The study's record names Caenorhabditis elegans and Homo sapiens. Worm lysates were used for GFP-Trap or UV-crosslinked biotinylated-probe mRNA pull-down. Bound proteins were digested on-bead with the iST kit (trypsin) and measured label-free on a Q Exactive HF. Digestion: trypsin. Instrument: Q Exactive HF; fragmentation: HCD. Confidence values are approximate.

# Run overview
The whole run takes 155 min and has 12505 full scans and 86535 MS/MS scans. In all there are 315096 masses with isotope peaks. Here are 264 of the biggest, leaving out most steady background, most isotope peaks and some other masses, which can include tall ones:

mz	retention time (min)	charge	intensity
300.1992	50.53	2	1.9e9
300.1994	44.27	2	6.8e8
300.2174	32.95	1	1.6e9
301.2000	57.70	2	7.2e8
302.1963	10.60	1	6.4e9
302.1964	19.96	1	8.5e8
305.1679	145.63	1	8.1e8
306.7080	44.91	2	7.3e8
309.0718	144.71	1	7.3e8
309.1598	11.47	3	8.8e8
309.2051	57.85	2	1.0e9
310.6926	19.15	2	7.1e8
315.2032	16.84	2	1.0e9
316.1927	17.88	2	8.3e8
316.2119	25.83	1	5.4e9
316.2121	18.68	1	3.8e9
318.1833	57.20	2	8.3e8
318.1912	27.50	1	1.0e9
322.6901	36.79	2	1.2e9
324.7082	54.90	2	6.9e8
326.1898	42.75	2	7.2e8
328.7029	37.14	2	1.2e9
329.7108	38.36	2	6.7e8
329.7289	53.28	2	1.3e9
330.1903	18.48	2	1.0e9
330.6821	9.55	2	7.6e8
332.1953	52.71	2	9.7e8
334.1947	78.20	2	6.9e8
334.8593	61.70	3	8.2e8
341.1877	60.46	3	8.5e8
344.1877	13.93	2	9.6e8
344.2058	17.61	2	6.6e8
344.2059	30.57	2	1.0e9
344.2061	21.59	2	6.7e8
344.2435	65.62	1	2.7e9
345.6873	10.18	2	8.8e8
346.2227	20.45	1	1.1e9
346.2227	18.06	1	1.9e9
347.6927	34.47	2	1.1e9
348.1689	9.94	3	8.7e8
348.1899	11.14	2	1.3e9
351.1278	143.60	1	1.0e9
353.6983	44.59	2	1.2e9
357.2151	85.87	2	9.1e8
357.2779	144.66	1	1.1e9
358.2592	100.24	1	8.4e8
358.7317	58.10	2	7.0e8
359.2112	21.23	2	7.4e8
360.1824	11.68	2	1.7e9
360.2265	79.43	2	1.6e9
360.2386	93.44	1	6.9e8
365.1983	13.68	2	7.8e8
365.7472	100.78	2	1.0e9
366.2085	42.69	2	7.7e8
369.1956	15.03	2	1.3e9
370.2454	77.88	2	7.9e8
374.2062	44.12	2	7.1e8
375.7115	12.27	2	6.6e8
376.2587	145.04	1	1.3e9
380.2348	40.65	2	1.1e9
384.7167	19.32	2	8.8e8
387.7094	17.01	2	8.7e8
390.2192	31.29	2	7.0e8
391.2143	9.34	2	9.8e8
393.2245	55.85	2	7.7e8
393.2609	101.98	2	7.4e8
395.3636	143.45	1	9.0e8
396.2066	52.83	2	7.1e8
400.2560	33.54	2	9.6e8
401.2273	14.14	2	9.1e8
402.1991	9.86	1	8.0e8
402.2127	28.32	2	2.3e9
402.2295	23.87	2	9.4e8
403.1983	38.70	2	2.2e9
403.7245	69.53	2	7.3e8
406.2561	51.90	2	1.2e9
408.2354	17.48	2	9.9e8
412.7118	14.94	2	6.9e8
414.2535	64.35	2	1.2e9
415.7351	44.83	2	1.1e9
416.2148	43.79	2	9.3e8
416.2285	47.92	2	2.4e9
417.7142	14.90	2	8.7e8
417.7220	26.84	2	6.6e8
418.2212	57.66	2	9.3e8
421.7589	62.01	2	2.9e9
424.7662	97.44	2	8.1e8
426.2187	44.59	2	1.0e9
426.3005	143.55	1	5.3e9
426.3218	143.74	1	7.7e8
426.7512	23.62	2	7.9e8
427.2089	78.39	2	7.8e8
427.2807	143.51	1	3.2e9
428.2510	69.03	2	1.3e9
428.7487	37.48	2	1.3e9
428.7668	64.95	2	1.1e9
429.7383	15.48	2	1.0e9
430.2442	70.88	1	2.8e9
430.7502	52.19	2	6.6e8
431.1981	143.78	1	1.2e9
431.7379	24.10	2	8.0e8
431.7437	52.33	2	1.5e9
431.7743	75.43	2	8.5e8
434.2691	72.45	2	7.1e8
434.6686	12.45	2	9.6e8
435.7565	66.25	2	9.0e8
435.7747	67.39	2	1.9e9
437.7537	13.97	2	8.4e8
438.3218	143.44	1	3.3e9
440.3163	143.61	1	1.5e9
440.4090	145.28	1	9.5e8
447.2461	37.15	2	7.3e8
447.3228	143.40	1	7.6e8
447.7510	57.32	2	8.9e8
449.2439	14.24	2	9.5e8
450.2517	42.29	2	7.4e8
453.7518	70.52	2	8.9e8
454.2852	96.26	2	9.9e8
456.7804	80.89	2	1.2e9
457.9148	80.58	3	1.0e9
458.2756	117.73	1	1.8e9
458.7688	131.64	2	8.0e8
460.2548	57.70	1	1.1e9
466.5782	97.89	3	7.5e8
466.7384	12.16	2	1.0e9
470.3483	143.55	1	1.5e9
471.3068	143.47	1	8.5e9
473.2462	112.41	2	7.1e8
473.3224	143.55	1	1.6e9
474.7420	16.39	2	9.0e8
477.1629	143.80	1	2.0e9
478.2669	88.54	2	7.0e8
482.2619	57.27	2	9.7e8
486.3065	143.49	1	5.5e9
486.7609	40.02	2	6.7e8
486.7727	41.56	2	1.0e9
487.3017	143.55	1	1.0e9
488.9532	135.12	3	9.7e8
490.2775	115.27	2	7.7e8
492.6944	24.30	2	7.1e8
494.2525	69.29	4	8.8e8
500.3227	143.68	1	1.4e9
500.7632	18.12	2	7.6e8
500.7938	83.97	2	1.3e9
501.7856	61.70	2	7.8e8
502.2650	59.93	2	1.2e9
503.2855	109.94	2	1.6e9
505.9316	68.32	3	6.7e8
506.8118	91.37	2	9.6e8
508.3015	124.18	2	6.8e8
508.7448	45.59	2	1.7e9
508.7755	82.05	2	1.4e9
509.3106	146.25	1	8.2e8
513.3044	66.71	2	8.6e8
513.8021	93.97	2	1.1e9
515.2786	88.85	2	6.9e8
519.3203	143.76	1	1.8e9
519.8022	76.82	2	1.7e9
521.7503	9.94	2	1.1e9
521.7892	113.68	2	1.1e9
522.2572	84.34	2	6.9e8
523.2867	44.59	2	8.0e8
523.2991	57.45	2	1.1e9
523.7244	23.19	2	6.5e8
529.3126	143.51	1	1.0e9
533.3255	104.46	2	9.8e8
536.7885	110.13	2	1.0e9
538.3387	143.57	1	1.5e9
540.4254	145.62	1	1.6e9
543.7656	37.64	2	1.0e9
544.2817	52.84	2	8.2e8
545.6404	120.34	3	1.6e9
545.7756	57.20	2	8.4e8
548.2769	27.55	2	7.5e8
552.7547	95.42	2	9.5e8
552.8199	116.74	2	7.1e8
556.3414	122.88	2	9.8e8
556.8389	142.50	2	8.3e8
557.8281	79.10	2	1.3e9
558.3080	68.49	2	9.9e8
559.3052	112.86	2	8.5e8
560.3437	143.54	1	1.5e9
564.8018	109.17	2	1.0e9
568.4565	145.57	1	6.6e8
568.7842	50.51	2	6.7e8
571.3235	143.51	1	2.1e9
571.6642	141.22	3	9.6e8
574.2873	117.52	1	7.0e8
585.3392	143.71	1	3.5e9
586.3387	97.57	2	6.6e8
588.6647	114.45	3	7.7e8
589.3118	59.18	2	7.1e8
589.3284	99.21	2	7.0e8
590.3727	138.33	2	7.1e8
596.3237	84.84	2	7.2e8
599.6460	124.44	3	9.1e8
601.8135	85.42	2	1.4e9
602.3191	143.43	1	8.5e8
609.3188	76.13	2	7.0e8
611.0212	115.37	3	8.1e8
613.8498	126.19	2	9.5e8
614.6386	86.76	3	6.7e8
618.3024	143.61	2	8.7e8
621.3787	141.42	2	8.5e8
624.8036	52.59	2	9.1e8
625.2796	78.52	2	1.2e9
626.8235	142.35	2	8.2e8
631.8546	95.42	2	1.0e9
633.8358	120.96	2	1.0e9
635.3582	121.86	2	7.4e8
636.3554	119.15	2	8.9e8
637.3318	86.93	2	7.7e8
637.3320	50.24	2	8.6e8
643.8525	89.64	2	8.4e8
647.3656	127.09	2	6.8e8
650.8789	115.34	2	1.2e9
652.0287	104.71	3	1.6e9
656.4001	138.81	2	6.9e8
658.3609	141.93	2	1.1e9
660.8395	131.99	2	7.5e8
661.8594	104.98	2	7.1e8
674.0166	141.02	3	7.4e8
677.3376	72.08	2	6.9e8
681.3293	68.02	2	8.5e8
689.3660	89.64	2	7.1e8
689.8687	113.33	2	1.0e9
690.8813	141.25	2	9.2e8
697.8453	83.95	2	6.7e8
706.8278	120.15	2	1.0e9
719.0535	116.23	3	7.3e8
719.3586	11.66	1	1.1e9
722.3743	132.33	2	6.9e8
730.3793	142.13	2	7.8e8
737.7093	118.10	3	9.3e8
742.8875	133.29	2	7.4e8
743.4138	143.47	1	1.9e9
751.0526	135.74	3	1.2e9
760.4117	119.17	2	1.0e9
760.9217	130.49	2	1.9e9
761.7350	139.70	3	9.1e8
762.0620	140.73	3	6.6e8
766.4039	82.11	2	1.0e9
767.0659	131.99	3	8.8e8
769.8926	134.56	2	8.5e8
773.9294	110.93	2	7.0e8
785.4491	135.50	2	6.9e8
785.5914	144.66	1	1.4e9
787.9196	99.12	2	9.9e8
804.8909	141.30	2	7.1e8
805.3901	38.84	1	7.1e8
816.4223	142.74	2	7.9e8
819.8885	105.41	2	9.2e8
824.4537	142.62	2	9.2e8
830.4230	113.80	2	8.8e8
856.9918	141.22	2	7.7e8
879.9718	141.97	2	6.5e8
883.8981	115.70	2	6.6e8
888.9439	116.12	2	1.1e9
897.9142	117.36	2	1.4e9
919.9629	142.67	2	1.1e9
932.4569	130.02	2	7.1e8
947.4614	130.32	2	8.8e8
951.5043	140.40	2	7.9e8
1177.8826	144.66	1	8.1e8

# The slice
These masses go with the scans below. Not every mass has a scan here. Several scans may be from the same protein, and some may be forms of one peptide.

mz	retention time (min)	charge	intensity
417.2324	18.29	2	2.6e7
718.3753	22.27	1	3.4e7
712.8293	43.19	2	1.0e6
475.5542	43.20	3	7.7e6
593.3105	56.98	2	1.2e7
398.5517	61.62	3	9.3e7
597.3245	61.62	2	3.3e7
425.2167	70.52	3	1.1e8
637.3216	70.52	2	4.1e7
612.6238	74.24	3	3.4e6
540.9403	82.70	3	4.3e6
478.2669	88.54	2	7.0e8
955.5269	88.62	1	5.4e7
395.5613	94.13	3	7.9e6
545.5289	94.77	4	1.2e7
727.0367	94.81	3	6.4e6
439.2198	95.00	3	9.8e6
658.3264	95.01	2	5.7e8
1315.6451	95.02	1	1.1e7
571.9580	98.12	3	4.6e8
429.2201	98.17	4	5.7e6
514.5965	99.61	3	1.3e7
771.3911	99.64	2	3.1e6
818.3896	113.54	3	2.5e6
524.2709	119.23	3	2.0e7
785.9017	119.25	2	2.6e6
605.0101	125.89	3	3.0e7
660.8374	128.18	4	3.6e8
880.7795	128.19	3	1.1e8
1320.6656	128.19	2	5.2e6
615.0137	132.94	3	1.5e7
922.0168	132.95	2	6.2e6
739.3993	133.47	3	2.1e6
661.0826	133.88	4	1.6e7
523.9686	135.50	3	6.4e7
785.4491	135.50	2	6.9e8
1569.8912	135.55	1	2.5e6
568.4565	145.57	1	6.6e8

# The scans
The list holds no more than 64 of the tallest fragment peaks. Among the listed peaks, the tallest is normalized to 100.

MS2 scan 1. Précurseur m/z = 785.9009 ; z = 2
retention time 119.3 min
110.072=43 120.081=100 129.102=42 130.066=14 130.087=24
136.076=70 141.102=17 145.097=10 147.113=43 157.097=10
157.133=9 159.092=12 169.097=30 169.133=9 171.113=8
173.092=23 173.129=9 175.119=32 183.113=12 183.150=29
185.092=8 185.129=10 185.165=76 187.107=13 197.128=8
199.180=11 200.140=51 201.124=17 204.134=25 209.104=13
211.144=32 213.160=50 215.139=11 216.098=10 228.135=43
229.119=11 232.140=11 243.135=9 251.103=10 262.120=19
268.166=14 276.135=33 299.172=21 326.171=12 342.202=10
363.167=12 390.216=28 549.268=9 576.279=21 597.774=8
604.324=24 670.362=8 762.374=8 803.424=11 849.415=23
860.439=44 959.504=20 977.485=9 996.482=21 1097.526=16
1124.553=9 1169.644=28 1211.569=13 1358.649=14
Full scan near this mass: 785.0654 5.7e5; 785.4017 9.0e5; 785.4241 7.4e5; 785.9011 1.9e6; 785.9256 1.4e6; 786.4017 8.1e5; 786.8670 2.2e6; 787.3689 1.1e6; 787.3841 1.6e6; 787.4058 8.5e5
Explained peaks: 120.081 (imm F); 129.102 (y(1)-18); 130.087 (y(1)-17); 147.113 (y(1)); 159.092 (imm W); 185.165 (a(2)); 187.107 (y(2)-17); 204.134 (y(2)); 213.160 (b(2)); 363.167 (int. FNT); 390.216 (y(3)); 549.268 (y(9)^2+); 576.279 (y(5)); 597.774 (y(10)-17^2+); 762.374 (y(6)); 849.415 (y(7)); 996.482 (y(8)); 1097.526 (y(9)); 1211.569 (y(10)); 1358.649 (y(11))
ID: LVFNTFSK(cm)GEWGK
Reliability: 0.75
Also possible: none of these 0.25
From: 32 kDa GBP (lec-2, Q20684), if the peptide is right

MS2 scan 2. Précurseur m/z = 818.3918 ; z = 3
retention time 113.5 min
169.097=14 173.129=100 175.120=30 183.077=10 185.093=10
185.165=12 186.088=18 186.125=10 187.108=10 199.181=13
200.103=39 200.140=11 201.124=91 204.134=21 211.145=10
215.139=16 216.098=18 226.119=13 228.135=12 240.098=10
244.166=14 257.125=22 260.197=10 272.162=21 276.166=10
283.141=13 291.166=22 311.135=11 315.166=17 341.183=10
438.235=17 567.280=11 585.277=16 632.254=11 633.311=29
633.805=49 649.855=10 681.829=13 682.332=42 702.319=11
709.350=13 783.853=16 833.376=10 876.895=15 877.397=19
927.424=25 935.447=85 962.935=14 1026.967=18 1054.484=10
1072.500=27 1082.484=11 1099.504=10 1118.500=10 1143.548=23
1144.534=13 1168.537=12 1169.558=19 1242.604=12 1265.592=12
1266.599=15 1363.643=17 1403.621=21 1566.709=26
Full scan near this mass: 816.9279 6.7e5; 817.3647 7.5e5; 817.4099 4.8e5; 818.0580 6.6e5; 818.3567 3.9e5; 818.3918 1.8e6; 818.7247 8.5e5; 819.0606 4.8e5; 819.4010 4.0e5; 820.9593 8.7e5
Explained peaks: 315.166 (b(3)); 633.805 (y(10)^2+); 783.853 (y(13)^2+); 876.895 (y(14)^2+); 877.397 (y(14)^2+ 13C); 1168.537 (b(11)-18); 1169.558 (y(20)^2+); 1266.599 (y(10)); 1566.709 (y(13))
ID: NSLINSAWGNEEREGKM(ox)PFEK selected as M+1
Reliability: 0.30
Also possible: none of these 0.70
From: 32 kDa GBP (lec-2, Q20684), if the peptide is right

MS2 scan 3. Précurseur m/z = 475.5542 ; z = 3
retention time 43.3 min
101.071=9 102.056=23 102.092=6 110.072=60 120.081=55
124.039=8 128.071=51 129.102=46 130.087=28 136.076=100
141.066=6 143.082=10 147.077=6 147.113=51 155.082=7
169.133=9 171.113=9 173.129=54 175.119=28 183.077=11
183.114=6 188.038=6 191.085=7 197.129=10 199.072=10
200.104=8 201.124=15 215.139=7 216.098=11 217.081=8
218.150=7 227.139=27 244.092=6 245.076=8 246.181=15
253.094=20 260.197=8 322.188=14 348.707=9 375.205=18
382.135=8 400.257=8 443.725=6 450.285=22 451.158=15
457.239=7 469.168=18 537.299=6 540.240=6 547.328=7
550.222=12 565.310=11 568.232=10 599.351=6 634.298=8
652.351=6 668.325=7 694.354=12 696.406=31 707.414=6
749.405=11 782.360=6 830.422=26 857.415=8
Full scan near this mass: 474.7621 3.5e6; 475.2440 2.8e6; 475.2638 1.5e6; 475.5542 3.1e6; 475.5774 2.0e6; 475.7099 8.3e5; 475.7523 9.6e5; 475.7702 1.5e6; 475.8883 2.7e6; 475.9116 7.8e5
Explained peaks: 102.056 (imm E); 110.072 (imm H); 120.081 (imm F); 129.102 (y(1)-18); 130.087 (y(1)-17); 136.076 (imm Y); 147.113 (y(1)); 199.072 (int. ES-18); 217.081 (int. ES); 245.076 (int. DE); 253.094 (b(2)); 382.135 (b(3)); 450.285 (y(3)); 451.158 (b(4)-18); 469.168 (b(4)); 540.240 (a(5)); 550.222 (b(5)-18); 565.310 (y(4)); 568.232 (b(5)); 694.354 (y(5)); 857.415 (y(6))
ID: HDESVYEDFRK
Reliability: 0.99
From: Putative UDP-glucuronosyltransferase ugt-60 (ugt-60, P34317)

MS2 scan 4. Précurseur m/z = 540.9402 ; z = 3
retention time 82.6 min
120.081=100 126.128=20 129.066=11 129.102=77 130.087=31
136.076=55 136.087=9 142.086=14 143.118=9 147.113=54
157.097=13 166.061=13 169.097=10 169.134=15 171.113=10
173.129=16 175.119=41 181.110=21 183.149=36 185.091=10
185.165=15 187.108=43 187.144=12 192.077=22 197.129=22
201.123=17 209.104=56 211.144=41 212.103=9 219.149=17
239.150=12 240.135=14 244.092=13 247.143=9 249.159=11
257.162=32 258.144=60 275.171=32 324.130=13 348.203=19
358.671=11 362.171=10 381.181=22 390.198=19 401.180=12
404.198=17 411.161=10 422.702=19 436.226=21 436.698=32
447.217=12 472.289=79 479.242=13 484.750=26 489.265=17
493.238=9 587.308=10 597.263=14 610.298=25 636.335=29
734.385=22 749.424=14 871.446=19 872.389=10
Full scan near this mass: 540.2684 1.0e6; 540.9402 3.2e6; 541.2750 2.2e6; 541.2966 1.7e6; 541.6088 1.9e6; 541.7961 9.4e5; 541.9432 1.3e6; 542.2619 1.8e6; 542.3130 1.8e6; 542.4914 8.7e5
Explained peaks: 120.081 (imm F); 129.102 (y(1)-18); 130.087 (y(1)-17); 147.113 (y(1)); 181.110 (a(2)); 209.104 (b(2)); 257.162 (y(2)-18); 258.144 (y(2)-17); 275.171 (y(2)); 324.130 (b(3)); 362.171 (int. FVD); 390.198 (y(3)); 411.161 (b(4)); 436.698 (b(7)^2+); 489.265 (y(4)); 493.238 (b(8)^2+); 597.263 (b(5)); 636.335 (y(5)); 749.424 (y(6)); 872.389 (b(7))
ID: AHDSK(cm)FQIFVDQK
Reliability: 0.75
Also possible: none of these 0.25
From: 32 kDa GBP (lec-2, Q20684), if the peptide is right

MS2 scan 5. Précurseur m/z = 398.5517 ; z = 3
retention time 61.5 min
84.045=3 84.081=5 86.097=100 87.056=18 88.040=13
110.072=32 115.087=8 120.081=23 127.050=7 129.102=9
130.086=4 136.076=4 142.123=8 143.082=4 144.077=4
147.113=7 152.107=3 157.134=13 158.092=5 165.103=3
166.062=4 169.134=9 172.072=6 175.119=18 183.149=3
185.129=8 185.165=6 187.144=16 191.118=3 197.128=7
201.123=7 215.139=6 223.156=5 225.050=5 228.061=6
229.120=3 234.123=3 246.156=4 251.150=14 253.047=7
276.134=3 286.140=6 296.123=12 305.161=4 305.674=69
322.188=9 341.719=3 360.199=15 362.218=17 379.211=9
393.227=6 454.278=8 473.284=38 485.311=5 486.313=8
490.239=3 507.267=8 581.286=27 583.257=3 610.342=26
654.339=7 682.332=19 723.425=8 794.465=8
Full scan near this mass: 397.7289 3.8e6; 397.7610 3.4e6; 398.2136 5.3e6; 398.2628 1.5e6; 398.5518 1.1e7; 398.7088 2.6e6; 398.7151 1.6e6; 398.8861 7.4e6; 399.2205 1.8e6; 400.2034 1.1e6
Explained peaks: 86.097 (imm L/I); 87.056 (a(1)); 88.040 (imm D); 110.072 (imm H); 144.077 (a(2)); 157.134 (int. IA-28); 158.092 (y(1)-17); 172.072 (b(2)); 175.119 (y(1)); 185.129 (int. IA); 201.123 (int. DI-28); 223.156 (int. LH-28); 229.120 (int. DI); 246.156 (y(2)); 251.150 (int. LH); 286.140 (int. GDI); 305.674 (y(5)^2+); 322.188 (int. ALH); 360.199 (y(3)); 362.218 (y(6)^2+); 454.278 (y(8)^2+); 473.284 (y(4)); 610.342 (y(5)); 723.425 (y(6)); 794.465 (y(7))
ID: NGDIALHLNAR
Reliability: 0.99
From: 32 kDa GBP (lec-2, Q20684)

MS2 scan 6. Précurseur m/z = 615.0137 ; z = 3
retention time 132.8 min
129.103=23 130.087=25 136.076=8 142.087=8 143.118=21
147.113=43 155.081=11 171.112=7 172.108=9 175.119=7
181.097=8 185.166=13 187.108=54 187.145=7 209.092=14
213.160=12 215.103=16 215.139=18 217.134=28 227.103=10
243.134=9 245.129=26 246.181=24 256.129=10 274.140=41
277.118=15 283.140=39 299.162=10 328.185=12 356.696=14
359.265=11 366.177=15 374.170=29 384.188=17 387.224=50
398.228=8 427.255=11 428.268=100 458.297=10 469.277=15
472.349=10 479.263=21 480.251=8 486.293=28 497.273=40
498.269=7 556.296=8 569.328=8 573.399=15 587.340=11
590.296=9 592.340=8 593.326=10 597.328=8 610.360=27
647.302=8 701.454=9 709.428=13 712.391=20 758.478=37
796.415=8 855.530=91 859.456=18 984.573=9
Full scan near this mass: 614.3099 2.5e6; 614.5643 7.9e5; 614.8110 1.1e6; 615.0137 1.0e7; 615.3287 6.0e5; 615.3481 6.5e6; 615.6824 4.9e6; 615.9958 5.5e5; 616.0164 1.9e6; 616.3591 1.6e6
Explained peaks: 129.103 (y(1)-18); 130.087 (y(1)-17); 147.113 (y(1)); 155.081 (int. PG); 185.166 (int. LV-28); 187.145 (int. TL-28); 209.092 (int. EP-18); 213.160 (int. LV); 215.139 (int. TL); 217.134 (int. PF-28); 227.103 (int. EP); 245.129 (int. PF); 246.181 (y(2)); 256.129 (b(2)-18); 274.140 (b(2)); 277.118 (int. FE); 283.140 (int. PGQ); 356.696 (b(6)^2+); 359.265 (y(3)); 374.170 (int. EPF); 384.188 (int. PGQT); 387.224 (b(3)); 428.268 (y(8)^2+); 458.297 (a(4)); 472.349 (y(4)); 486.293 (b(4)); 497.273 (int. PGQTL); 573.399 (y(5)); 597.328 (b(5)-18); 610.360 (int. PGQTLI); 701.454 (y(6)); 712.391 (b(6)); 758.478 (y(7)); 855.530 (y(8)); 859.456 (b(7)); 984.573 (y(9))
ID: SK(cm)LVEPFEPGQTLIVK
Reliability: 0.70
Also possible: none of these 0.30
From: 32 kDa GBP (lec-2, Q20684), if the peptide is right

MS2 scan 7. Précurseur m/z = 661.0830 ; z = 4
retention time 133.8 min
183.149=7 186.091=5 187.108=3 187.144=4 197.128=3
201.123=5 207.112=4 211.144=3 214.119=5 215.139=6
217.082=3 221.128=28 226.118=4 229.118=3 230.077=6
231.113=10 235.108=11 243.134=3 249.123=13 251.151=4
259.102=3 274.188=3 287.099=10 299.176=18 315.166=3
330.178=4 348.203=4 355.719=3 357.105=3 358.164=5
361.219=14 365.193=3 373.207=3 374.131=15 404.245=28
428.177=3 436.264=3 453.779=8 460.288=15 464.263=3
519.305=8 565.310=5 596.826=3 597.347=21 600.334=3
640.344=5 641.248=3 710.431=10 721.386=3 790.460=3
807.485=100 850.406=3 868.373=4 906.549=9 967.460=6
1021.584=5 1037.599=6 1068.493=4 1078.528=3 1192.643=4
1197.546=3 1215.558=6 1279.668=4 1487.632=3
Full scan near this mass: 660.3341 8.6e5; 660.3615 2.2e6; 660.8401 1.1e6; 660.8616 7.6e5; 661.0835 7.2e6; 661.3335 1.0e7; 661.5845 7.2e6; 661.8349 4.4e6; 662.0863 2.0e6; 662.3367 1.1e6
Explained peaks: 183.149 (int. PL-28); 187.108 (int. VS); 197.128 (int. VP); 201.123 (int. TV); 207.112 (int. FS-28); 211.144 (int. PL); 221.128 (a(2)); 229.118 (int. N(deam)L); 230.077 (int. ND); 231.113 (b(2)-18); 235.108 (int. FS); 249.123 (b(2)); 251.151 (int. LH); 259.102 (int. SGN); 274.188 (y(2)); 287.099 (int. GND); 299.176 (y(5)^2+); 330.178 (b(3)-18); 348.203 (int. PLH); 355.719 (y(6)^2+); 361.219 (y(3)); 374.131 (int. SGND); 404.245 (y(7)^2+); 453.779 (y(8)^2+); 460.288 (y(4)); 596.826 (y(11)^2+); 597.347 (y(5)); 640.344 (y(12)^2+); 710.431 (y(6)); 790.460 (y(7)-17); 807.485 (y(7)); 868.373 (b(16)^2+); 906.549 (y(8)); 1021.584 (y(9)); 1192.643 (y(11)); 1197.546 (b(11)-18); 1215.558 (b(11)); 1279.668 (y(12))
ID: FTVN(deam)LHTNTADFSGNDVPLHVSVR
Reliability: 0.50
Also possible: FTVNLHTN(deam)TADFSGNDVPLHVSVR 0.45
From: 32 kDa GBP (lec-2, Q20684)

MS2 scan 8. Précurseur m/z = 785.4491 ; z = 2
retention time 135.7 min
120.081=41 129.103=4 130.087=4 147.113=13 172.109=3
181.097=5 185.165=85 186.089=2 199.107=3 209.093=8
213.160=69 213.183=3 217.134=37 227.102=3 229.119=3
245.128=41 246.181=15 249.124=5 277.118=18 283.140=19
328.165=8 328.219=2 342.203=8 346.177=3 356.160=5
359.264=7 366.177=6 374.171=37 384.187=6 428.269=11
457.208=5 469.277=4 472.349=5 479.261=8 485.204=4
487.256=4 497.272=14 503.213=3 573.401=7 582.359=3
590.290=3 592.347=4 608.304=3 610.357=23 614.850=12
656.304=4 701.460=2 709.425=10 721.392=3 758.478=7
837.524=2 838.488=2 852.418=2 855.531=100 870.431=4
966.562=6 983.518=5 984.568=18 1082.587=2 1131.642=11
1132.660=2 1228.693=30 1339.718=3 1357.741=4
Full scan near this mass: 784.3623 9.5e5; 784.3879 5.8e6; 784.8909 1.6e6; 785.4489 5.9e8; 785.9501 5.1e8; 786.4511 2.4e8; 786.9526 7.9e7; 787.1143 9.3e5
Explained peaks: 120.081 (imm F); 129.103 (y(1)-18); 130.087 (y(1)-17); 147.113 (y(1)); 185.165 (a(2)); 186.089 (int. GQ); 199.107 (int. EP-28); 209.093 (int. EP-18); 213.160 (b(2)); 217.134 (int. PF-28); 227.102 (int. EP); 229.119 (int. VE); 245.128 (int. PF); 246.181 (y(2)); 249.124 (int. FE-28); 277.118 (int. FE); 283.140 (int. PGQ); 342.203 (b(3)); 356.160 (int. EPF-18); 359.264 (y(3)); 374.171 (int. EPF); 384.187 (int. PGQT); 428.269 (y(8)^2+); 472.349 (y(4)); 497.272 (int. PGQTL); 503.213 (int. EPFE); 573.401 (y(5)); 610.357 (int. PGQTLI); 614.850 (y(11)^2+); 656.304 (int. PFEPGQ); 701.460 (y(6)); 758.478 (y(7)); 837.524 (y(8)-18); 855.531 (y(8)); 966.562 (y(9)-18); 984.568 (y(9)); 1131.642 (y(10)); 1228.693 (y(11)); 1339.718 (y(12)-18); 1357.741 (y(12))
ID: LVEPFEPGQTLIVK
Reliability: 0.99
From: 32 kDa GBP (lec-2, Q20684)

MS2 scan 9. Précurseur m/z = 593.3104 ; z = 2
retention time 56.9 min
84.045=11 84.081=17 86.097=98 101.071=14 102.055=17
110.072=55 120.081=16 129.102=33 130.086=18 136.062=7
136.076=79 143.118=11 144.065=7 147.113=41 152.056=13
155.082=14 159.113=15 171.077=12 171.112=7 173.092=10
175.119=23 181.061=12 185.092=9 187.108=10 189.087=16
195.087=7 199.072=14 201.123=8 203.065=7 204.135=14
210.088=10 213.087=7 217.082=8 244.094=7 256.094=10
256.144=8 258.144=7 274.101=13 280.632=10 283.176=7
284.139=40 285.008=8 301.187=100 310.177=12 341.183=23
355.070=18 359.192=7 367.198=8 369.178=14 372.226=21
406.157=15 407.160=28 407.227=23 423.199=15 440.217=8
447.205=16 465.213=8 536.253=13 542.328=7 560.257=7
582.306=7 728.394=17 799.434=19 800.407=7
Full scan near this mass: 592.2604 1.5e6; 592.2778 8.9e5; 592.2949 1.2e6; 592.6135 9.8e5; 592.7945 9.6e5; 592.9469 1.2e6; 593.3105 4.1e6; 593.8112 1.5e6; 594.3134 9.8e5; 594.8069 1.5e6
Explained peaks: 84.045 (imm E-18); 84.081 (imm K-17); 86.097 (imm L/I); 102.055 (a(1)); 129.102 (y(1)-18); 130.086 (y(1)-17); 147.113 (y(1)); 187.108 (y(2)-17); 189.087 (a(2)); 199.072 (b(2)-18); 204.135 (y(2)); 217.082 (b(2)); 244.094 (int. GEG); 256.094 (b(3)-18); 258.144 (int. SGL); 274.101 (b(3)); 283.176 (y(3)-18); 301.187 (y(3)); 369.178 (b(4)-18); 372.226 (y(4)); 440.217 (b(5)-18); 542.328 (y(6)); 728.394 (y(8)); 799.434 (y(9))
ID: ESGLAGEGLAPGK
Reliability: 0.99
From: 32 kDa GBP (lec-2, Q20684)

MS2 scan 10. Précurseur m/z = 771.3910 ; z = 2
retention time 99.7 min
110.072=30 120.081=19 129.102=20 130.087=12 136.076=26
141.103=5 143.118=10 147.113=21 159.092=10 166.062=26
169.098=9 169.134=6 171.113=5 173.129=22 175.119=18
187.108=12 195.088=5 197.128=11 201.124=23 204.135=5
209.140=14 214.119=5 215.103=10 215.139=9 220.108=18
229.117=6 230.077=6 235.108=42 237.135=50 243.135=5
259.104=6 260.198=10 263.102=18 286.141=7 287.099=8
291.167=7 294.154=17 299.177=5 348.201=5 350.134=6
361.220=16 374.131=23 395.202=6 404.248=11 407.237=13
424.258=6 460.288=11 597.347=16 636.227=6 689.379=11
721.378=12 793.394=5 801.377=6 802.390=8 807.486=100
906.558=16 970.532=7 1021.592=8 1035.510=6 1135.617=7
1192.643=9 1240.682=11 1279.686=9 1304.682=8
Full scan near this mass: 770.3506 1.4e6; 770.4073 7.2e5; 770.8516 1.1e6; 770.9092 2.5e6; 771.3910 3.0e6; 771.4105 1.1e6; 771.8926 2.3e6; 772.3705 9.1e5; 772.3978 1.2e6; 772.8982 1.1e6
Explained peaks: 110.072 (imm H); 120.081 (imm F); 175.119 (y(1)); 235.108 (a(2)); 259.104 (int. SGN); 263.102 (b(2)); 287.099 (int. GND); 348.201 (int. PLH); 350.134 (b(3)); 361.220 (y(3)); 374.131 (int. SGND); 404.248 (y(7)^2+); 460.288 (y(4)); 597.347 (y(5)); 636.227 (b(6)); 807.486 (y(7)); 906.558 (y(8)); 1021.592 (y(9)); 1135.617 (y(10)); 1192.643 (y(11)); 1279.686 (y(12))
ID: DFSGNDVPLHVSVR
Reliability: 0.99
From: 32 kDa GBP (lec-2, Q20684)

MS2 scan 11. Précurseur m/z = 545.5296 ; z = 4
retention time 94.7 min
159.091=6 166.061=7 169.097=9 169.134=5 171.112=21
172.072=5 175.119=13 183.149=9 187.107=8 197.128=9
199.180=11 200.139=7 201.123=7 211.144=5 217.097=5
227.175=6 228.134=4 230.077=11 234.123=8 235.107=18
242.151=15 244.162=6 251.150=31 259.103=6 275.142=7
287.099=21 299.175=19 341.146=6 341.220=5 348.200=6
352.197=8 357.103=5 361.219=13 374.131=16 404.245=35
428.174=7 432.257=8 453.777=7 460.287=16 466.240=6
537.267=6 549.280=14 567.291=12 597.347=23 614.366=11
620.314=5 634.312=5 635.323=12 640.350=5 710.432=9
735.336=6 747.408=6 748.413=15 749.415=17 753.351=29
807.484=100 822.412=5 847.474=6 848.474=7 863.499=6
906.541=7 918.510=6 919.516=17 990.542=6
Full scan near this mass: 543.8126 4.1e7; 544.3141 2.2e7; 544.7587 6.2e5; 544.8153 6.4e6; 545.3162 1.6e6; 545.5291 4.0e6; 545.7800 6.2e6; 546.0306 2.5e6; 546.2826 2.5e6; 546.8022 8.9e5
Against scan 10, this peptide measures about 637.32 Da heavier. Shared peaks include scan 10's y(1), y(3), y(4), y(5), y(7) and y(7)^2+.
Explained peaks: 169.097 (int. VS-18); 169.134 (int. VP-28); 172.072 (int. GN); 175.119 (y(1)); 183.149 (int. PL-28); 187.107 (int. VS); 197.128 (int. VP); 211.144 (int. PL); 217.097 (int. FS-18); 230.077 (int. ND); 235.107 (int. FS); 251.150 (b(2)); 259.103 (int. SGN); 275.142 (b(5)-18^2+); 287.099 (int. GND); 299.175 (y(5)^2+); 348.200 (int. PLH); 352.197 (b(3)); 361.219 (y(3)); 374.131 (int. SGND); 404.245 (y(7)^2+); 453.777 (y(8)^2+); 460.287 (y(4)); 466.240 (b(4)); 549.280 (b(5)-18); 567.291 (b(5)); 597.347 (y(5)); 620.314 (b(6)-18); 710.432 (y(6)); 735.336 (b(14)^2+); 753.351 (b(7)); 807.484 (y(7))
ID: LHTNTADFSGNDVPLHVSVR
Reliability: 0.99
From: 32 kDa GBP (lec-2, Q20684)

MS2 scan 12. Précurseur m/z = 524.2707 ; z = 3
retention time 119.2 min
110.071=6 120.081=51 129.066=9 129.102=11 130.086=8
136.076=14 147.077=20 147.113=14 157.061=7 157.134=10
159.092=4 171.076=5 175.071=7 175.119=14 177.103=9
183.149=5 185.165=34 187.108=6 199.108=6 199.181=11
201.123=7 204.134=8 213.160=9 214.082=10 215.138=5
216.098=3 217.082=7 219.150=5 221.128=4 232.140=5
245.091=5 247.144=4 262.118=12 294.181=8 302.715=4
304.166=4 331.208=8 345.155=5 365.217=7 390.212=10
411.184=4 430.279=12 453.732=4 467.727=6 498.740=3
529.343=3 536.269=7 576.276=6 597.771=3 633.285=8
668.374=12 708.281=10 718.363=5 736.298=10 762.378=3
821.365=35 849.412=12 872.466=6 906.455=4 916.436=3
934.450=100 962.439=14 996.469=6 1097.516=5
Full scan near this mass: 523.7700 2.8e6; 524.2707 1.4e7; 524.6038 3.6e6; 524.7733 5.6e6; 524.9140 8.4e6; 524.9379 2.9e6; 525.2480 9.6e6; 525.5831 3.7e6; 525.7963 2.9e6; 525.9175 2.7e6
Explained peaks: 120.081 (imm F); 129.102 (y(1)-18); 130.086 (y(1)-17); 147.113 (y(1)); 159.092 (imm W); 185.165 (a(2)); 187.108 (y(2)-17); 204.134 (y(2)); 213.160 (b(2)); 390.212 (y(3)); 498.740 (y(8)^2+); 576.276 (y(5)); 597.771 (y(10)-17^2+); 762.378 (y(6)); 849.412 (y(7)); 996.469 (y(8)); 1097.516 (y(9))
ID: LVFNTFSK(cm)GEWGK
Reliability: 0.75
Also possible: none of these 0.25
From: 32 kDa GBP (lec-2, Q20684), if the peptide is right

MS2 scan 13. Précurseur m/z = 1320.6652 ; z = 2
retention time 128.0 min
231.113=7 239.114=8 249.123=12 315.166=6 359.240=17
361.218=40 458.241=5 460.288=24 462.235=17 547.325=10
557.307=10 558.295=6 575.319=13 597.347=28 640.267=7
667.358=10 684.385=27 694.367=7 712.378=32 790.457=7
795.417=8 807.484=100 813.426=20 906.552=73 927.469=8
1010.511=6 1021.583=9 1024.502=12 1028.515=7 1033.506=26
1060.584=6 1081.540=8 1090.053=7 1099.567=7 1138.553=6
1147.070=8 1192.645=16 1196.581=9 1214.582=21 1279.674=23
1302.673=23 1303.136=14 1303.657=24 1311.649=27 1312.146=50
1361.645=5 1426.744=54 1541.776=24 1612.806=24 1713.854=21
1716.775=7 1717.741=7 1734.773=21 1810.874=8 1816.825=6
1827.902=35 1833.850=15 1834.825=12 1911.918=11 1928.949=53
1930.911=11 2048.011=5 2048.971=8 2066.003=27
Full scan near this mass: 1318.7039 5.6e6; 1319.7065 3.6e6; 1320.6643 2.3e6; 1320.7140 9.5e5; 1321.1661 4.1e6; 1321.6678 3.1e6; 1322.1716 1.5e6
Compared with scan 11, this peptide measures about 461.23 Da heavier. The peaks in common include that scan's y(3), y(4), y(5) and y(7). Shifted by that mass: that scan's b(2) to 712.378 (b(6) here), b(3) to 813.426 (b(7) here), b(4) to 927.469 (b(8) here), b(5) to 1028.515 (b(9) here), b(7) to 1214.582 (b(11) here).
Explained peaks: 231.113 (b(2)-18); 239.114 (int. HT); 249.123 (b(2)); 315.166 (int. TVN); 361.218 (y(3)); 460.288 (y(4)); 462.235 (b(4)); 547.325 (a(5)); 557.307 (b(5)-18); 558.295 (b(5)-17); 575.319 (b(5)); 597.347 (y(5)); 684.385 (a(6)); 694.367 (b(6)-18); 712.378 (b(6)); 790.457 (y(7)-17); 795.417 (b(7)-18); 807.484 (y(7)); 813.426 (b(7)); 906.552 (y(8)); 927.469 (b(8)); 1010.511 (b(9)-18); 1021.583 (y(9)); 1024.502 (y(19)-18^2+); 1028.515 (b(9)); 1033.506 (y(19)^2+); 1081.540 (b(10)-18); 1090.053 (y(20)^2+); 1138.553 (y(21)-17^2+); 1147.070 (y(21)^2+); 1192.645 (y(11)); 1214.582 (b(11)); 1279.674 (y(12)); 1311.649 (precursor-18^2+); 1312.146 (precursor-17^2+); 1361.645 (b(12)); 1426.744 (y(13)); 1541.776 (y(14)); 1612.806 (y(15)); 1713.854 (y(16)); 1716.775 (b(16)-18); 1717.741 (b(16)-17); 1734.773 (b(16)); 1810.874 (y(17)-17); 1816.825 (b(17)-17); 1827.902 (y(17)); 1833.850 (b(17)); 1911.918 (y(18)-17); 1928.949 (y(18)); 1930.911 (b(18)); 2048.011 (y(19)-18); 2048.971 (y(19)-17); 2066.003 (y(19))
ID: FTVNLHTNTADFSGNDVPLHVSVR
Reliability: 0.99
From: 32 kDa GBP (lec-2, Q20684)

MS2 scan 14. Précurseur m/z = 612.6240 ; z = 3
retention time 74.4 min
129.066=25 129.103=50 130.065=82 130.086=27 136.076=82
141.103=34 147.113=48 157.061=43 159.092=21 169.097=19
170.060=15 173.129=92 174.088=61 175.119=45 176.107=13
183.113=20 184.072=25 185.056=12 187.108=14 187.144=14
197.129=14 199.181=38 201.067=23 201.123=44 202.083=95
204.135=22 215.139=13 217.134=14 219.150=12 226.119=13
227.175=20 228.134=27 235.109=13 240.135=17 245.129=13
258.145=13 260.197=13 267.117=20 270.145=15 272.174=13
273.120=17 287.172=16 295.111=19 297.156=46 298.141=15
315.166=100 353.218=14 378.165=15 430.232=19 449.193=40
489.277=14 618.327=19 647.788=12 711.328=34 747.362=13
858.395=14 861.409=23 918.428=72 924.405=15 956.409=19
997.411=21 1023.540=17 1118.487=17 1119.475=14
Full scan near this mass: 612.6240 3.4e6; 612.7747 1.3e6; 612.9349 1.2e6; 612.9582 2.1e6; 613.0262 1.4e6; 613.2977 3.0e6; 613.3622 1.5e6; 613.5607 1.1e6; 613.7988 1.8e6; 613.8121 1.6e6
Explained peaks: 129.103 (y(1)-18); 130.086 (y(1)-17); 147.113 (y(1)); 159.092 (imm W); 174.088 (a(2)); 184.072 (b(2)-18); 185.056 (b(2)-17); 187.108 (y(2)-17); 202.083 (b(2)); 204.135 (y(2)); 273.120 (int. NSA); 287.172 (a(3)); 297.156 (b(3)-18); 298.141 (b(3)-17); 315.166 (b(3)); 489.277 (y(4)); 618.327 (y(5)); 647.788 (y(11)^2+); 747.362 (y(6)); 861.409 (y(7)); 918.428 (b(8)); 1118.487 (y(9)-18); 1119.475 (y(9)-17)
ID: NSLINSAW(diox)GNEEREGK
Reliability: 0.90
From: 32 kDa GBP (lec-2, Q20684)

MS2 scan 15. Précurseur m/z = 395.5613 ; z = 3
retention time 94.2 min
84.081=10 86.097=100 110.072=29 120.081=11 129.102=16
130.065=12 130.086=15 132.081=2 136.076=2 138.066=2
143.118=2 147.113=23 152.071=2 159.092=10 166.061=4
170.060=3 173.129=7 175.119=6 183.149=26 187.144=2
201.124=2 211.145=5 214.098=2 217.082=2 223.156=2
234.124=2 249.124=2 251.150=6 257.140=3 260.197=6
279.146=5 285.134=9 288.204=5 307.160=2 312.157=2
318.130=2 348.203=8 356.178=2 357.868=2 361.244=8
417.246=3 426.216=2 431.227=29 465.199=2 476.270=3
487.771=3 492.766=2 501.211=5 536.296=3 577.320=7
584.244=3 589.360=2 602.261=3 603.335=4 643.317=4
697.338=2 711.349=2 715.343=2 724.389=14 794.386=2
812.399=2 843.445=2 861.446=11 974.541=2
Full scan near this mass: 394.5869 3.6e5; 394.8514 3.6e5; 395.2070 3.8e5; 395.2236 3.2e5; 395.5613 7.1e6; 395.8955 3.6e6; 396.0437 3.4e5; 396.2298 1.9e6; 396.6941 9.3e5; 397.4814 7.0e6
Explained peaks: 84.081 (imm K-17); 86.097 (imm L/I); 110.072 (imm H); 120.081 (imm F); 129.102 (y(1)-18); 130.086 (y(1)-17); 147.113 (y(1)); 183.149 (a(2)); 211.145 (b(2)); 217.082 (int. TD); 223.156 (int. IH-28); 249.124 (int. FT); 251.150 (int. IH); 257.140 (int. HF-28); 260.197 (y(2)); 285.134 (int. HF); 318.130 (int. TDT); 348.203 (int. PIH); 357.868 (y(9)^3+); 361.244 (y(3)); 431.227 (y(7)^2+); 465.199 (int. FTDT); 476.270 (y(4)); 487.771 (y(8)^2+); 501.211 (int. HFTD); 536.296 (y(9)^2+); 577.320 (y(5)); 711.349 (int. PIHFTD); 724.389 (y(6)); 843.445 (y(7)-18); 861.446 (y(7))
ID: IPIHFTDTLK
Reliability: 0.99
From: Putative UDP-glucuronosyltransferase ugt-60 (ugt-60, P34317)

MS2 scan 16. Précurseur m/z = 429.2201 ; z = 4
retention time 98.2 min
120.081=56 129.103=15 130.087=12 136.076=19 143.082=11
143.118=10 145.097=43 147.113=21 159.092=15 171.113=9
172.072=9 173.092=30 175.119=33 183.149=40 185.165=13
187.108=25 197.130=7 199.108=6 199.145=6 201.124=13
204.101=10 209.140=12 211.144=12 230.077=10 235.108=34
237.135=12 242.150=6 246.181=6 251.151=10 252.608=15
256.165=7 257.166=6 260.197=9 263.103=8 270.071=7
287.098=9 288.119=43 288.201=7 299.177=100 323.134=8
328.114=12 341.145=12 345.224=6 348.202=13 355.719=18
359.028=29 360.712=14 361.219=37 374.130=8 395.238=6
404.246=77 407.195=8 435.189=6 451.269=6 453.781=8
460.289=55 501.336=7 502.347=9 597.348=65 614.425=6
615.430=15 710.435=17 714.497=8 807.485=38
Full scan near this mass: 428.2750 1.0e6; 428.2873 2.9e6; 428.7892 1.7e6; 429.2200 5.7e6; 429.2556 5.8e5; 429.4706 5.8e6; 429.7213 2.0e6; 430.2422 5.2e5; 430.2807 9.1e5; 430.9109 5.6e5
Against scan 10, the neutral mass is about 172.08 Da heavier. Shared peaks include scan 10's y(1), y(3), y(4), y(5), y(7) and y(7)^2+. Shifted by that mass: scan 10's b(2) to 435.189 (b(4) here).
Explained peaks: 120.081 (imm F); 145.097 (a(2)); 172.072 (int. GN); 173.092 (b(2)); 175.119 (y(1)); 183.149 (int. PL-28); 187.108 (int. VS); 197.130 (int. VP); 209.140 (int. HV-28); 211.144 (int. PL); 230.077 (int. ND); 235.108 (int. FS); 237.135 (int. HV); 251.151 (int. LH); 263.103 (int. DF); 287.098 (int. GND); 288.119 (b(3)); 299.177 (y(5)^2+); 348.202 (int. PLH); 355.719 (y(6)^2+); 361.219 (y(3)); 374.130 (int. SGND); 395.238 (y(7)-18^2+); 404.246 (y(7)^2+); 407.195 (a(4)); 435.189 (b(4)); 453.781 (y(8)^2+); 460.289 (y(4)); 597.348 (y(5)); 710.435 (y(6)); 807.485 (y(7))
ID: TADFSGNDVPLHVSVR
Reliability: 0.99
From: 32 kDa GBP (lec-2, Q20684)

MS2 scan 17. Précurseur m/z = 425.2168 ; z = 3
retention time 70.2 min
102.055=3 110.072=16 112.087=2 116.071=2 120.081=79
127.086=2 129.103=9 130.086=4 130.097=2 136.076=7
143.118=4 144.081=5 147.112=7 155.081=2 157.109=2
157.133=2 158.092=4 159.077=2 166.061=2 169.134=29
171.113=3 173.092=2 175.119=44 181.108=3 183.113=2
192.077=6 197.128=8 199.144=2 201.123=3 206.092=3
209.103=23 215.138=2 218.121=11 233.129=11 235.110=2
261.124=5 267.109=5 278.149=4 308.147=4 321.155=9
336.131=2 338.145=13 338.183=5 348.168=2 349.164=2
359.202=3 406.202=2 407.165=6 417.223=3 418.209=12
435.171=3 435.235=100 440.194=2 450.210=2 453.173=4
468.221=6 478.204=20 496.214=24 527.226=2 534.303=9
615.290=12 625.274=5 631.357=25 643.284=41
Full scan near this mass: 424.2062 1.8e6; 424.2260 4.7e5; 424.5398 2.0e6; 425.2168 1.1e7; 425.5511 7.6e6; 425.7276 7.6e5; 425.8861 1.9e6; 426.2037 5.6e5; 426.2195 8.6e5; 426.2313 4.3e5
Explained peaks: 102.055 (imm E); 110.072 (imm H); 112.087 (imm R-17); 120.081 (imm F); 136.076 (imm Y); 157.109 (y(1)-18); 158.092 (y(1)-17); 159.077 (int. SA); 169.134 (int. PV-28); 175.119 (y(1)); 181.108 (a(2)); 197.128 (int. PV); 209.103 (b(2)); 218.121 (y(3)^2+); 233.129 (int. PY-28); 261.124 (int. PY); 267.109 (int. HE); 321.155 (y(2)-17); 338.145 (b(3)); 338.183 (y(2)); 407.165 (b(4)-18); 417.223 (y(3)-18); 418.209 (y(3)-17); 435.235 (y(3)); 468.221 (a(5)); 478.204 (b(5)-18); 496.214 (b(5)); 534.303 (y(4)); 615.290 (a(6)); 625.274 (b(6)-18); 631.357 (y(5)); 643.284 (b(6))
ID: AHESAFPVPYR
Reliability: 0.99
From: 32 kDa GBP (lec-2, Q20684)

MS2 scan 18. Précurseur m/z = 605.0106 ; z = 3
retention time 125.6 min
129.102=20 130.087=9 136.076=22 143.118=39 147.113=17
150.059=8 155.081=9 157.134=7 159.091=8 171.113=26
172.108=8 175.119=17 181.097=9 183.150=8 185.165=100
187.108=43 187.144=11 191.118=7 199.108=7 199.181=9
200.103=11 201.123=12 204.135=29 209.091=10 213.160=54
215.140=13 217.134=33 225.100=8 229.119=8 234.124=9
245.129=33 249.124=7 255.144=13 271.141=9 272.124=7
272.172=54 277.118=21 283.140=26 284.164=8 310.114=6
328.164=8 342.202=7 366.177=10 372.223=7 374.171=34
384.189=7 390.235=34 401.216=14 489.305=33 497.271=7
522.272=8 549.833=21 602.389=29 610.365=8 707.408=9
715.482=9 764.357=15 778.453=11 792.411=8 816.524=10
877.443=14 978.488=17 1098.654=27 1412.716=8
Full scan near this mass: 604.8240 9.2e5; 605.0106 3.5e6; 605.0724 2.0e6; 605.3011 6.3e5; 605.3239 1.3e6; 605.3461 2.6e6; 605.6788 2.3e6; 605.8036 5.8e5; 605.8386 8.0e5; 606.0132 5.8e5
Against scan 8, this peptide measures about 243.13 Da heavier. The peaks in common include that scan's b(2), b(3) and y(1). Moved by the same mass, divided by the ion's charge: scan 8's y(2) to 489.305 (y(4) here), y(3) to 602.389 (y(5) here), y(5) to 816.524 (y(7) here), y(8) to 1098.654 (y(10) here), y(8)^2+ to 549.833 (y(10)^2+ here).
Explained peaks: 129.102 (y(1)-18); 130.087 (y(1)-17); 147.113 (y(1)); 185.165 (a(2)); 187.108 (y(2)-17); 204.135 (y(2)); 213.160 (b(2)); 283.140 (int. PGQ); 342.202 (b(3)); 372.223 (y(3)-18); 374.171 (int. EPF); 384.189 (int. PGQT); 390.235 (y(3)); 489.305 (y(4)); 497.271 (int. PGQTL); 549.833 (y(10)^2+); 602.389 (y(5)); 816.524 (y(7)); 1098.654 (y(10))
ID: LVEPFEPGQTLIVK(cm)GK
Reliability: 0.75
Also possible: none of these 0.25
From: 32 kDa GBP (lec-2, Q20684), if the peptide is right

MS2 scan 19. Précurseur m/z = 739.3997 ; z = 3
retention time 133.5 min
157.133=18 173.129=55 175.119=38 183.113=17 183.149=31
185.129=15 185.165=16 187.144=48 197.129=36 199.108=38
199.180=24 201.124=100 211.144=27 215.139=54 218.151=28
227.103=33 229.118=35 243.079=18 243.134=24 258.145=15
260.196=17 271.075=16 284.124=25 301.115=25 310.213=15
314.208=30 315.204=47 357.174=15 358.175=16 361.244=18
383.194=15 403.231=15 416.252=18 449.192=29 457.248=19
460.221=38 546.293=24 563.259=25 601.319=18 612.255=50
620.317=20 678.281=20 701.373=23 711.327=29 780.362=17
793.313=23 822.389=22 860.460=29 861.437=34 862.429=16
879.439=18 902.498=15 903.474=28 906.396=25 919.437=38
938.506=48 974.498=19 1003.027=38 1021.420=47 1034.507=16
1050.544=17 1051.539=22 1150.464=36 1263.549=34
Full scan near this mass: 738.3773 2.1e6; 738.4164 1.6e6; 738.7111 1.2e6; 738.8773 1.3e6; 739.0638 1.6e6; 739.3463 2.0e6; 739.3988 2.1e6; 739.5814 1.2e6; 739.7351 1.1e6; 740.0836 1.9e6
Explained peaks: 183.149 (a(2)); 211.144 (b(2)); 260.196 (y(2)); 361.244 (y(3)); 701.373 (y(18)^3+); 860.460 (y(14)^2+); 861.437 (y(7)); 938.506 (y(16)^2+); 1003.027 (y(17)^2+); 1051.539 (y(18)^2+)
ID: LPEGVSEYRIPIHFTDTLK selected as M+1
Reliability: 0.90
From: Putative UDP-glucuronosyltransferase ugt-60 (ugt-60, P34317)

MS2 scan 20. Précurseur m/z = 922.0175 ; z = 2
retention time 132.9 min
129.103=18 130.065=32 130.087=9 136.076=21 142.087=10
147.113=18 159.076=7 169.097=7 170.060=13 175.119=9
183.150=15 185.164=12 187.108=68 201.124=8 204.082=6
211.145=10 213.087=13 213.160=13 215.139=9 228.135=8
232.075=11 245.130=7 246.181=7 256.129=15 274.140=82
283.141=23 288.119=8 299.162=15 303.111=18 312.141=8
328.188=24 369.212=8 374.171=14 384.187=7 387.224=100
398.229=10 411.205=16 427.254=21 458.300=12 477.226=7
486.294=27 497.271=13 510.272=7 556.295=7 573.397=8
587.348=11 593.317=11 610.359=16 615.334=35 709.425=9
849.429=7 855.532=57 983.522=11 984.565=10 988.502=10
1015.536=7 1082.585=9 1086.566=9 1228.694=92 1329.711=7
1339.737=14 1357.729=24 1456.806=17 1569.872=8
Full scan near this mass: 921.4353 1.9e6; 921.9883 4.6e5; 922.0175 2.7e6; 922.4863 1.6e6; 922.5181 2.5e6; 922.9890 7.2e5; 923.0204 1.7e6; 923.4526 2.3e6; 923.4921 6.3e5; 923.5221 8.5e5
Against scan 8, this peptide measures about 273.14 Da heavier. Recurring here: that scan's y(1), y(2), y(5), y(8), y(9), y(11) and y(12). Moved by the same mass: scan 8's b(2) to 486.294 (b(4) here), b(3) to 615.334 (b(5) here).
Explained peaks: 129.103 (y(1)-18); 130.087 (y(1)-17); 147.113 (y(1)); 185.164 (int. LV-28); 213.160 (int. LV); 215.139 (int. TL); 245.130 (int. PF); 246.181 (y(2)); 256.129 (b(2)-18); 274.140 (b(2)); 283.141 (int. PGQ); 369.212 (b(3)-18); 374.171 (int. EPF); 384.187 (int. PGQT); 387.224 (b(3)); 458.300 (a(4)); 486.294 (b(4)); 497.271 (int. PGQTL); 573.397 (y(5)); 610.359 (int. PGQTLI); 615.334 (b(5)); 855.532 (y(8)); 984.565 (y(9)); 988.502 (b(8)); 1228.694 (y(11)); 1339.737 (y(12)-18); 1357.729 (y(12)); 1456.806 (y(13))
ID: SK(cm)LVEPFEPGQTLIVK
Reliability: 0.75
Also possible: none of these 0.25
From: 32 kDa GBP (lec-2, Q20684), if the peptide is right

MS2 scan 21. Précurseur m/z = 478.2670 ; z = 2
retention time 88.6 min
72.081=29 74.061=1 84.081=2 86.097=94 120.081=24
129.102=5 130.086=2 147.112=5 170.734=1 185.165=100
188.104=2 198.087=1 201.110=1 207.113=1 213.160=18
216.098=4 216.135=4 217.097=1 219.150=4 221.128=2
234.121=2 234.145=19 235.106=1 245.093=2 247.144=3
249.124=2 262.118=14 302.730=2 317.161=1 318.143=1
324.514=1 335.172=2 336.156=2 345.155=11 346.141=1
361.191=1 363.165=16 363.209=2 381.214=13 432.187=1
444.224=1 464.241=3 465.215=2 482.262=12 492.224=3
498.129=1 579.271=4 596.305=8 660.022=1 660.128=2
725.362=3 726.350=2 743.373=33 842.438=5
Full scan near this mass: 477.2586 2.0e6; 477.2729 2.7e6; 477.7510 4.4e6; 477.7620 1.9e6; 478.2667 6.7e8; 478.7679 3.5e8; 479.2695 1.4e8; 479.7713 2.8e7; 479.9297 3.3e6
Explained peaks: 72.081 (imm V); 74.061 (imm T); 84.081 (imm K-17); 86.097 (imm L/I); 120.081 (imm F); 129.102 (y(1)-18); 130.086 (y(1)-17); 147.112 (y(1)); 185.165 (a(2)); 188.104 (int. NT-28); 198.087 (int. NT-18); 207.113 (int. FS-28); 213.160 (b(2)); 216.098 (int. NT); 216.135 (y(2)-18); 217.097 (int. FS-18); 219.150 (int. VF-28); 221.128 (int. TF-28); 234.145 (y(2)); 235.106 (int. FS); 247.144 (int. VF); 249.124 (int. TF); 262.118 (int. FN); 318.143 (int. TFS-18); 336.156 (int. TFS); 345.155 (int. FNT-18); 363.165 (int. FNT); 381.214 (y(3)); 482.262 (y(4)); 596.305 (y(5)); 725.362 (y(6)-18); 726.350 (y(6)-17); 743.373 (y(6)); 842.438 (y(7))
ID: LVFNTFSK
Reliability: 0.99
From: 32 kDa GBP (lec-2, Q20684)

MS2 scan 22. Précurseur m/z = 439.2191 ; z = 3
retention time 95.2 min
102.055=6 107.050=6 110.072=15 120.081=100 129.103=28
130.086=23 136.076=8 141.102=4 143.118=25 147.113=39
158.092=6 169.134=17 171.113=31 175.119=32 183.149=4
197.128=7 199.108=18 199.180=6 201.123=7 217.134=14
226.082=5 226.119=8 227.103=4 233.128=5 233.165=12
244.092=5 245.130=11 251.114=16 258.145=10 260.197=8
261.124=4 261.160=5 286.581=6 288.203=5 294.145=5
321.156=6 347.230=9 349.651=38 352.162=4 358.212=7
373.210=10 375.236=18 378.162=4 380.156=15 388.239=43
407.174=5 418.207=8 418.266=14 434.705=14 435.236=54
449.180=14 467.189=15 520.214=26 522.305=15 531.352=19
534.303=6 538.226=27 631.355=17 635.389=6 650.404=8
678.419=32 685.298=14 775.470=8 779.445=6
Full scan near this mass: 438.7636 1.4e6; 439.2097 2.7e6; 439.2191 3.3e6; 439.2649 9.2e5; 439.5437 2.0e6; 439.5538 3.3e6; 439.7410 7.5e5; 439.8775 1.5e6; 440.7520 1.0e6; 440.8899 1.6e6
Compared with scan 17, this peptide measures about 42.01 Da heavier. Recurring here: scan 17's y(1), y(3), y(4) and y(5). Shifted by that mass: scan 17's b(2) to 251.114, b(3) to 380.156, b(5) to 538.226, b(6) to 685.298.
Explained peaks: 102.055 (imm E); 110.072 (imm H); 120.081 (imm F); 136.076 (imm Y); 158.092 (y(1)-17); 175.119 (y(1)); 251.114 (b(2)); 321.156 (y(2)-17); 352.162 (a(3)); 380.156 (b(3)); 418.207 (y(3)-17); 435.236 (y(3)); 449.180 (b(4)-18); 467.189 (b(4)); 520.214 (b(5)-18); 534.303 (y(4)); 538.226 (b(5)); 631.355 (y(5)); 685.298 (b(6))
ID: (ac)-AHESAFPVPYR
Reliability: 0.99
From: 32 kDa GBP (lec-2, Q20684)
Probably mixed in: TPFLASLK/2 at m/z 438.76, with 147.113 (y(1)); 199.108 (b(2)); 260.197 (y(2)); 347.230 (y(3)); 418.266 (y(4)); 531.352 (y(5)); 678.419 (y(6)); 775.470 (y(7))

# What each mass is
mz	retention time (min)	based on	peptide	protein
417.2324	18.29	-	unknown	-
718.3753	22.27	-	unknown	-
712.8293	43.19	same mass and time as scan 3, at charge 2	HDESVYEDFRK	ugt-60
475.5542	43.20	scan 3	HDESVYEDFRK	ugt-60
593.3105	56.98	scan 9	ESGLAGEGLAPGK	lec-2
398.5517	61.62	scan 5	NGDIALHLNAR	lec-2
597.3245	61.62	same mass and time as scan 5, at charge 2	NGDIALHLNAR	lec-2
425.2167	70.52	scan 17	AHESAFPVPYR	lec-2
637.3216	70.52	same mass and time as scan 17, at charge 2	AHESAFPVPYR	lec-2
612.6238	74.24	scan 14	NSLINSAW(diox)GNEEREGK	lec-2
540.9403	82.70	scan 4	AHDSK(cm)FQIFVDQK (uncertain)	lec-2, if the peptide is right
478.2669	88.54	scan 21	LVFNTFSK	lec-2
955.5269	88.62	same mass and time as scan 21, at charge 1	LVFNTFSK	lec-2
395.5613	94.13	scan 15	IPIHFTDTLK	ugt-60
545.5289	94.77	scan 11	LHTNTADFSGNDVPLHVSVR	lec-2
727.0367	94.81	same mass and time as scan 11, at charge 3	LHTNTADFSGNDVPLHVSVR	lec-2
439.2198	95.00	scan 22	(ac)-AHESAFPVPYR	lec-2
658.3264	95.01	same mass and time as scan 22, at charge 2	(ac)-AHESAFPVPYR	lec-2
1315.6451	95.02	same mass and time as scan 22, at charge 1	(ac)-AHESAFPVPYR	lec-2
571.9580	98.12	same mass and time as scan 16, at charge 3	TADFSGNDVPLHVSVR	lec-2
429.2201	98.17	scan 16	TADFSGNDVPLHVSVR	lec-2
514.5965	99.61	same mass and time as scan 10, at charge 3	DFSGNDVPLHVSVR	lec-2
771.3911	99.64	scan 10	DFSGNDVPLHVSVR	lec-2
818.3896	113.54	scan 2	NSLINSAWGNEEREGKM(ox)PFEK selected as M+1 (only a guess)	lec-2, if the peptide is right
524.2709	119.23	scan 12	LVFNTFSK(cm)GEWGK (uncertain)	lec-2, if the peptide is right
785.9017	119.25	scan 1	LVFNTFSK(cm)GEWGK (uncertain)	lec-2, if the peptide is right
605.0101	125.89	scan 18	LVEPFEPGQTLIVK(cm)GK (uncertain)	lec-2, if the peptide is right
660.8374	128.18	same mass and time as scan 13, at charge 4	FTVNLHTNTADFSGNDVPLHVSVR	lec-2
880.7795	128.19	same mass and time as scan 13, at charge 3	FTVNLHTNTADFSGNDVPLHVSVR	lec-2
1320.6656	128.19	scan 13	FTVNLHTNTADFSGNDVPLHVSVR	lec-2
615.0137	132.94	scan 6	SK(cm)LVEPFEPGQTLIVK (uncertain)	lec-2, if the peptide is right
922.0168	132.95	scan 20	SK(cm)LVEPFEPGQTLIVK (uncertain)	lec-2, if the peptide is right
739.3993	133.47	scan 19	LPEGVSEYRIPIHFTDTLK selected as M+1	ugt-60
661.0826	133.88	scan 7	FTVN(deam)LHTNTADFSGNDVPLHVSVR (site uncertain)	lec-2
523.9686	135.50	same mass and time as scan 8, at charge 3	LVEPFEPGQTLIVK	lec-2
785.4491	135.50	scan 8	LVEPFEPGQTLIVK	lec-2
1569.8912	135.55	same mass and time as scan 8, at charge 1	LVEPFEPGQTLIVK	lec-2
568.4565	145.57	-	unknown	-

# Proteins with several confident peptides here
- Scans 3, 15 and 19: 3 peptides of Putative UDP-glucuronosyltransferase ugt-60 (ugt-60, P34317). These scans cover residues 65-83 and 124-134 of its 507 residues.
- Scans 5, 7, 8, 9, 10, 11, 13, 14, 16, 17, 21 and 22: 10 peptides of 32 kDa GBP (lec-2, Q20684). These scans cover residues 969-979, 982-995, 1005-1028, 1034-1041, 1118-1130, 1153-1163 and 1172-1187 of its 1245 residues. Scans 1, 2, 4, 6, 12, 18 and 20 may belong here too.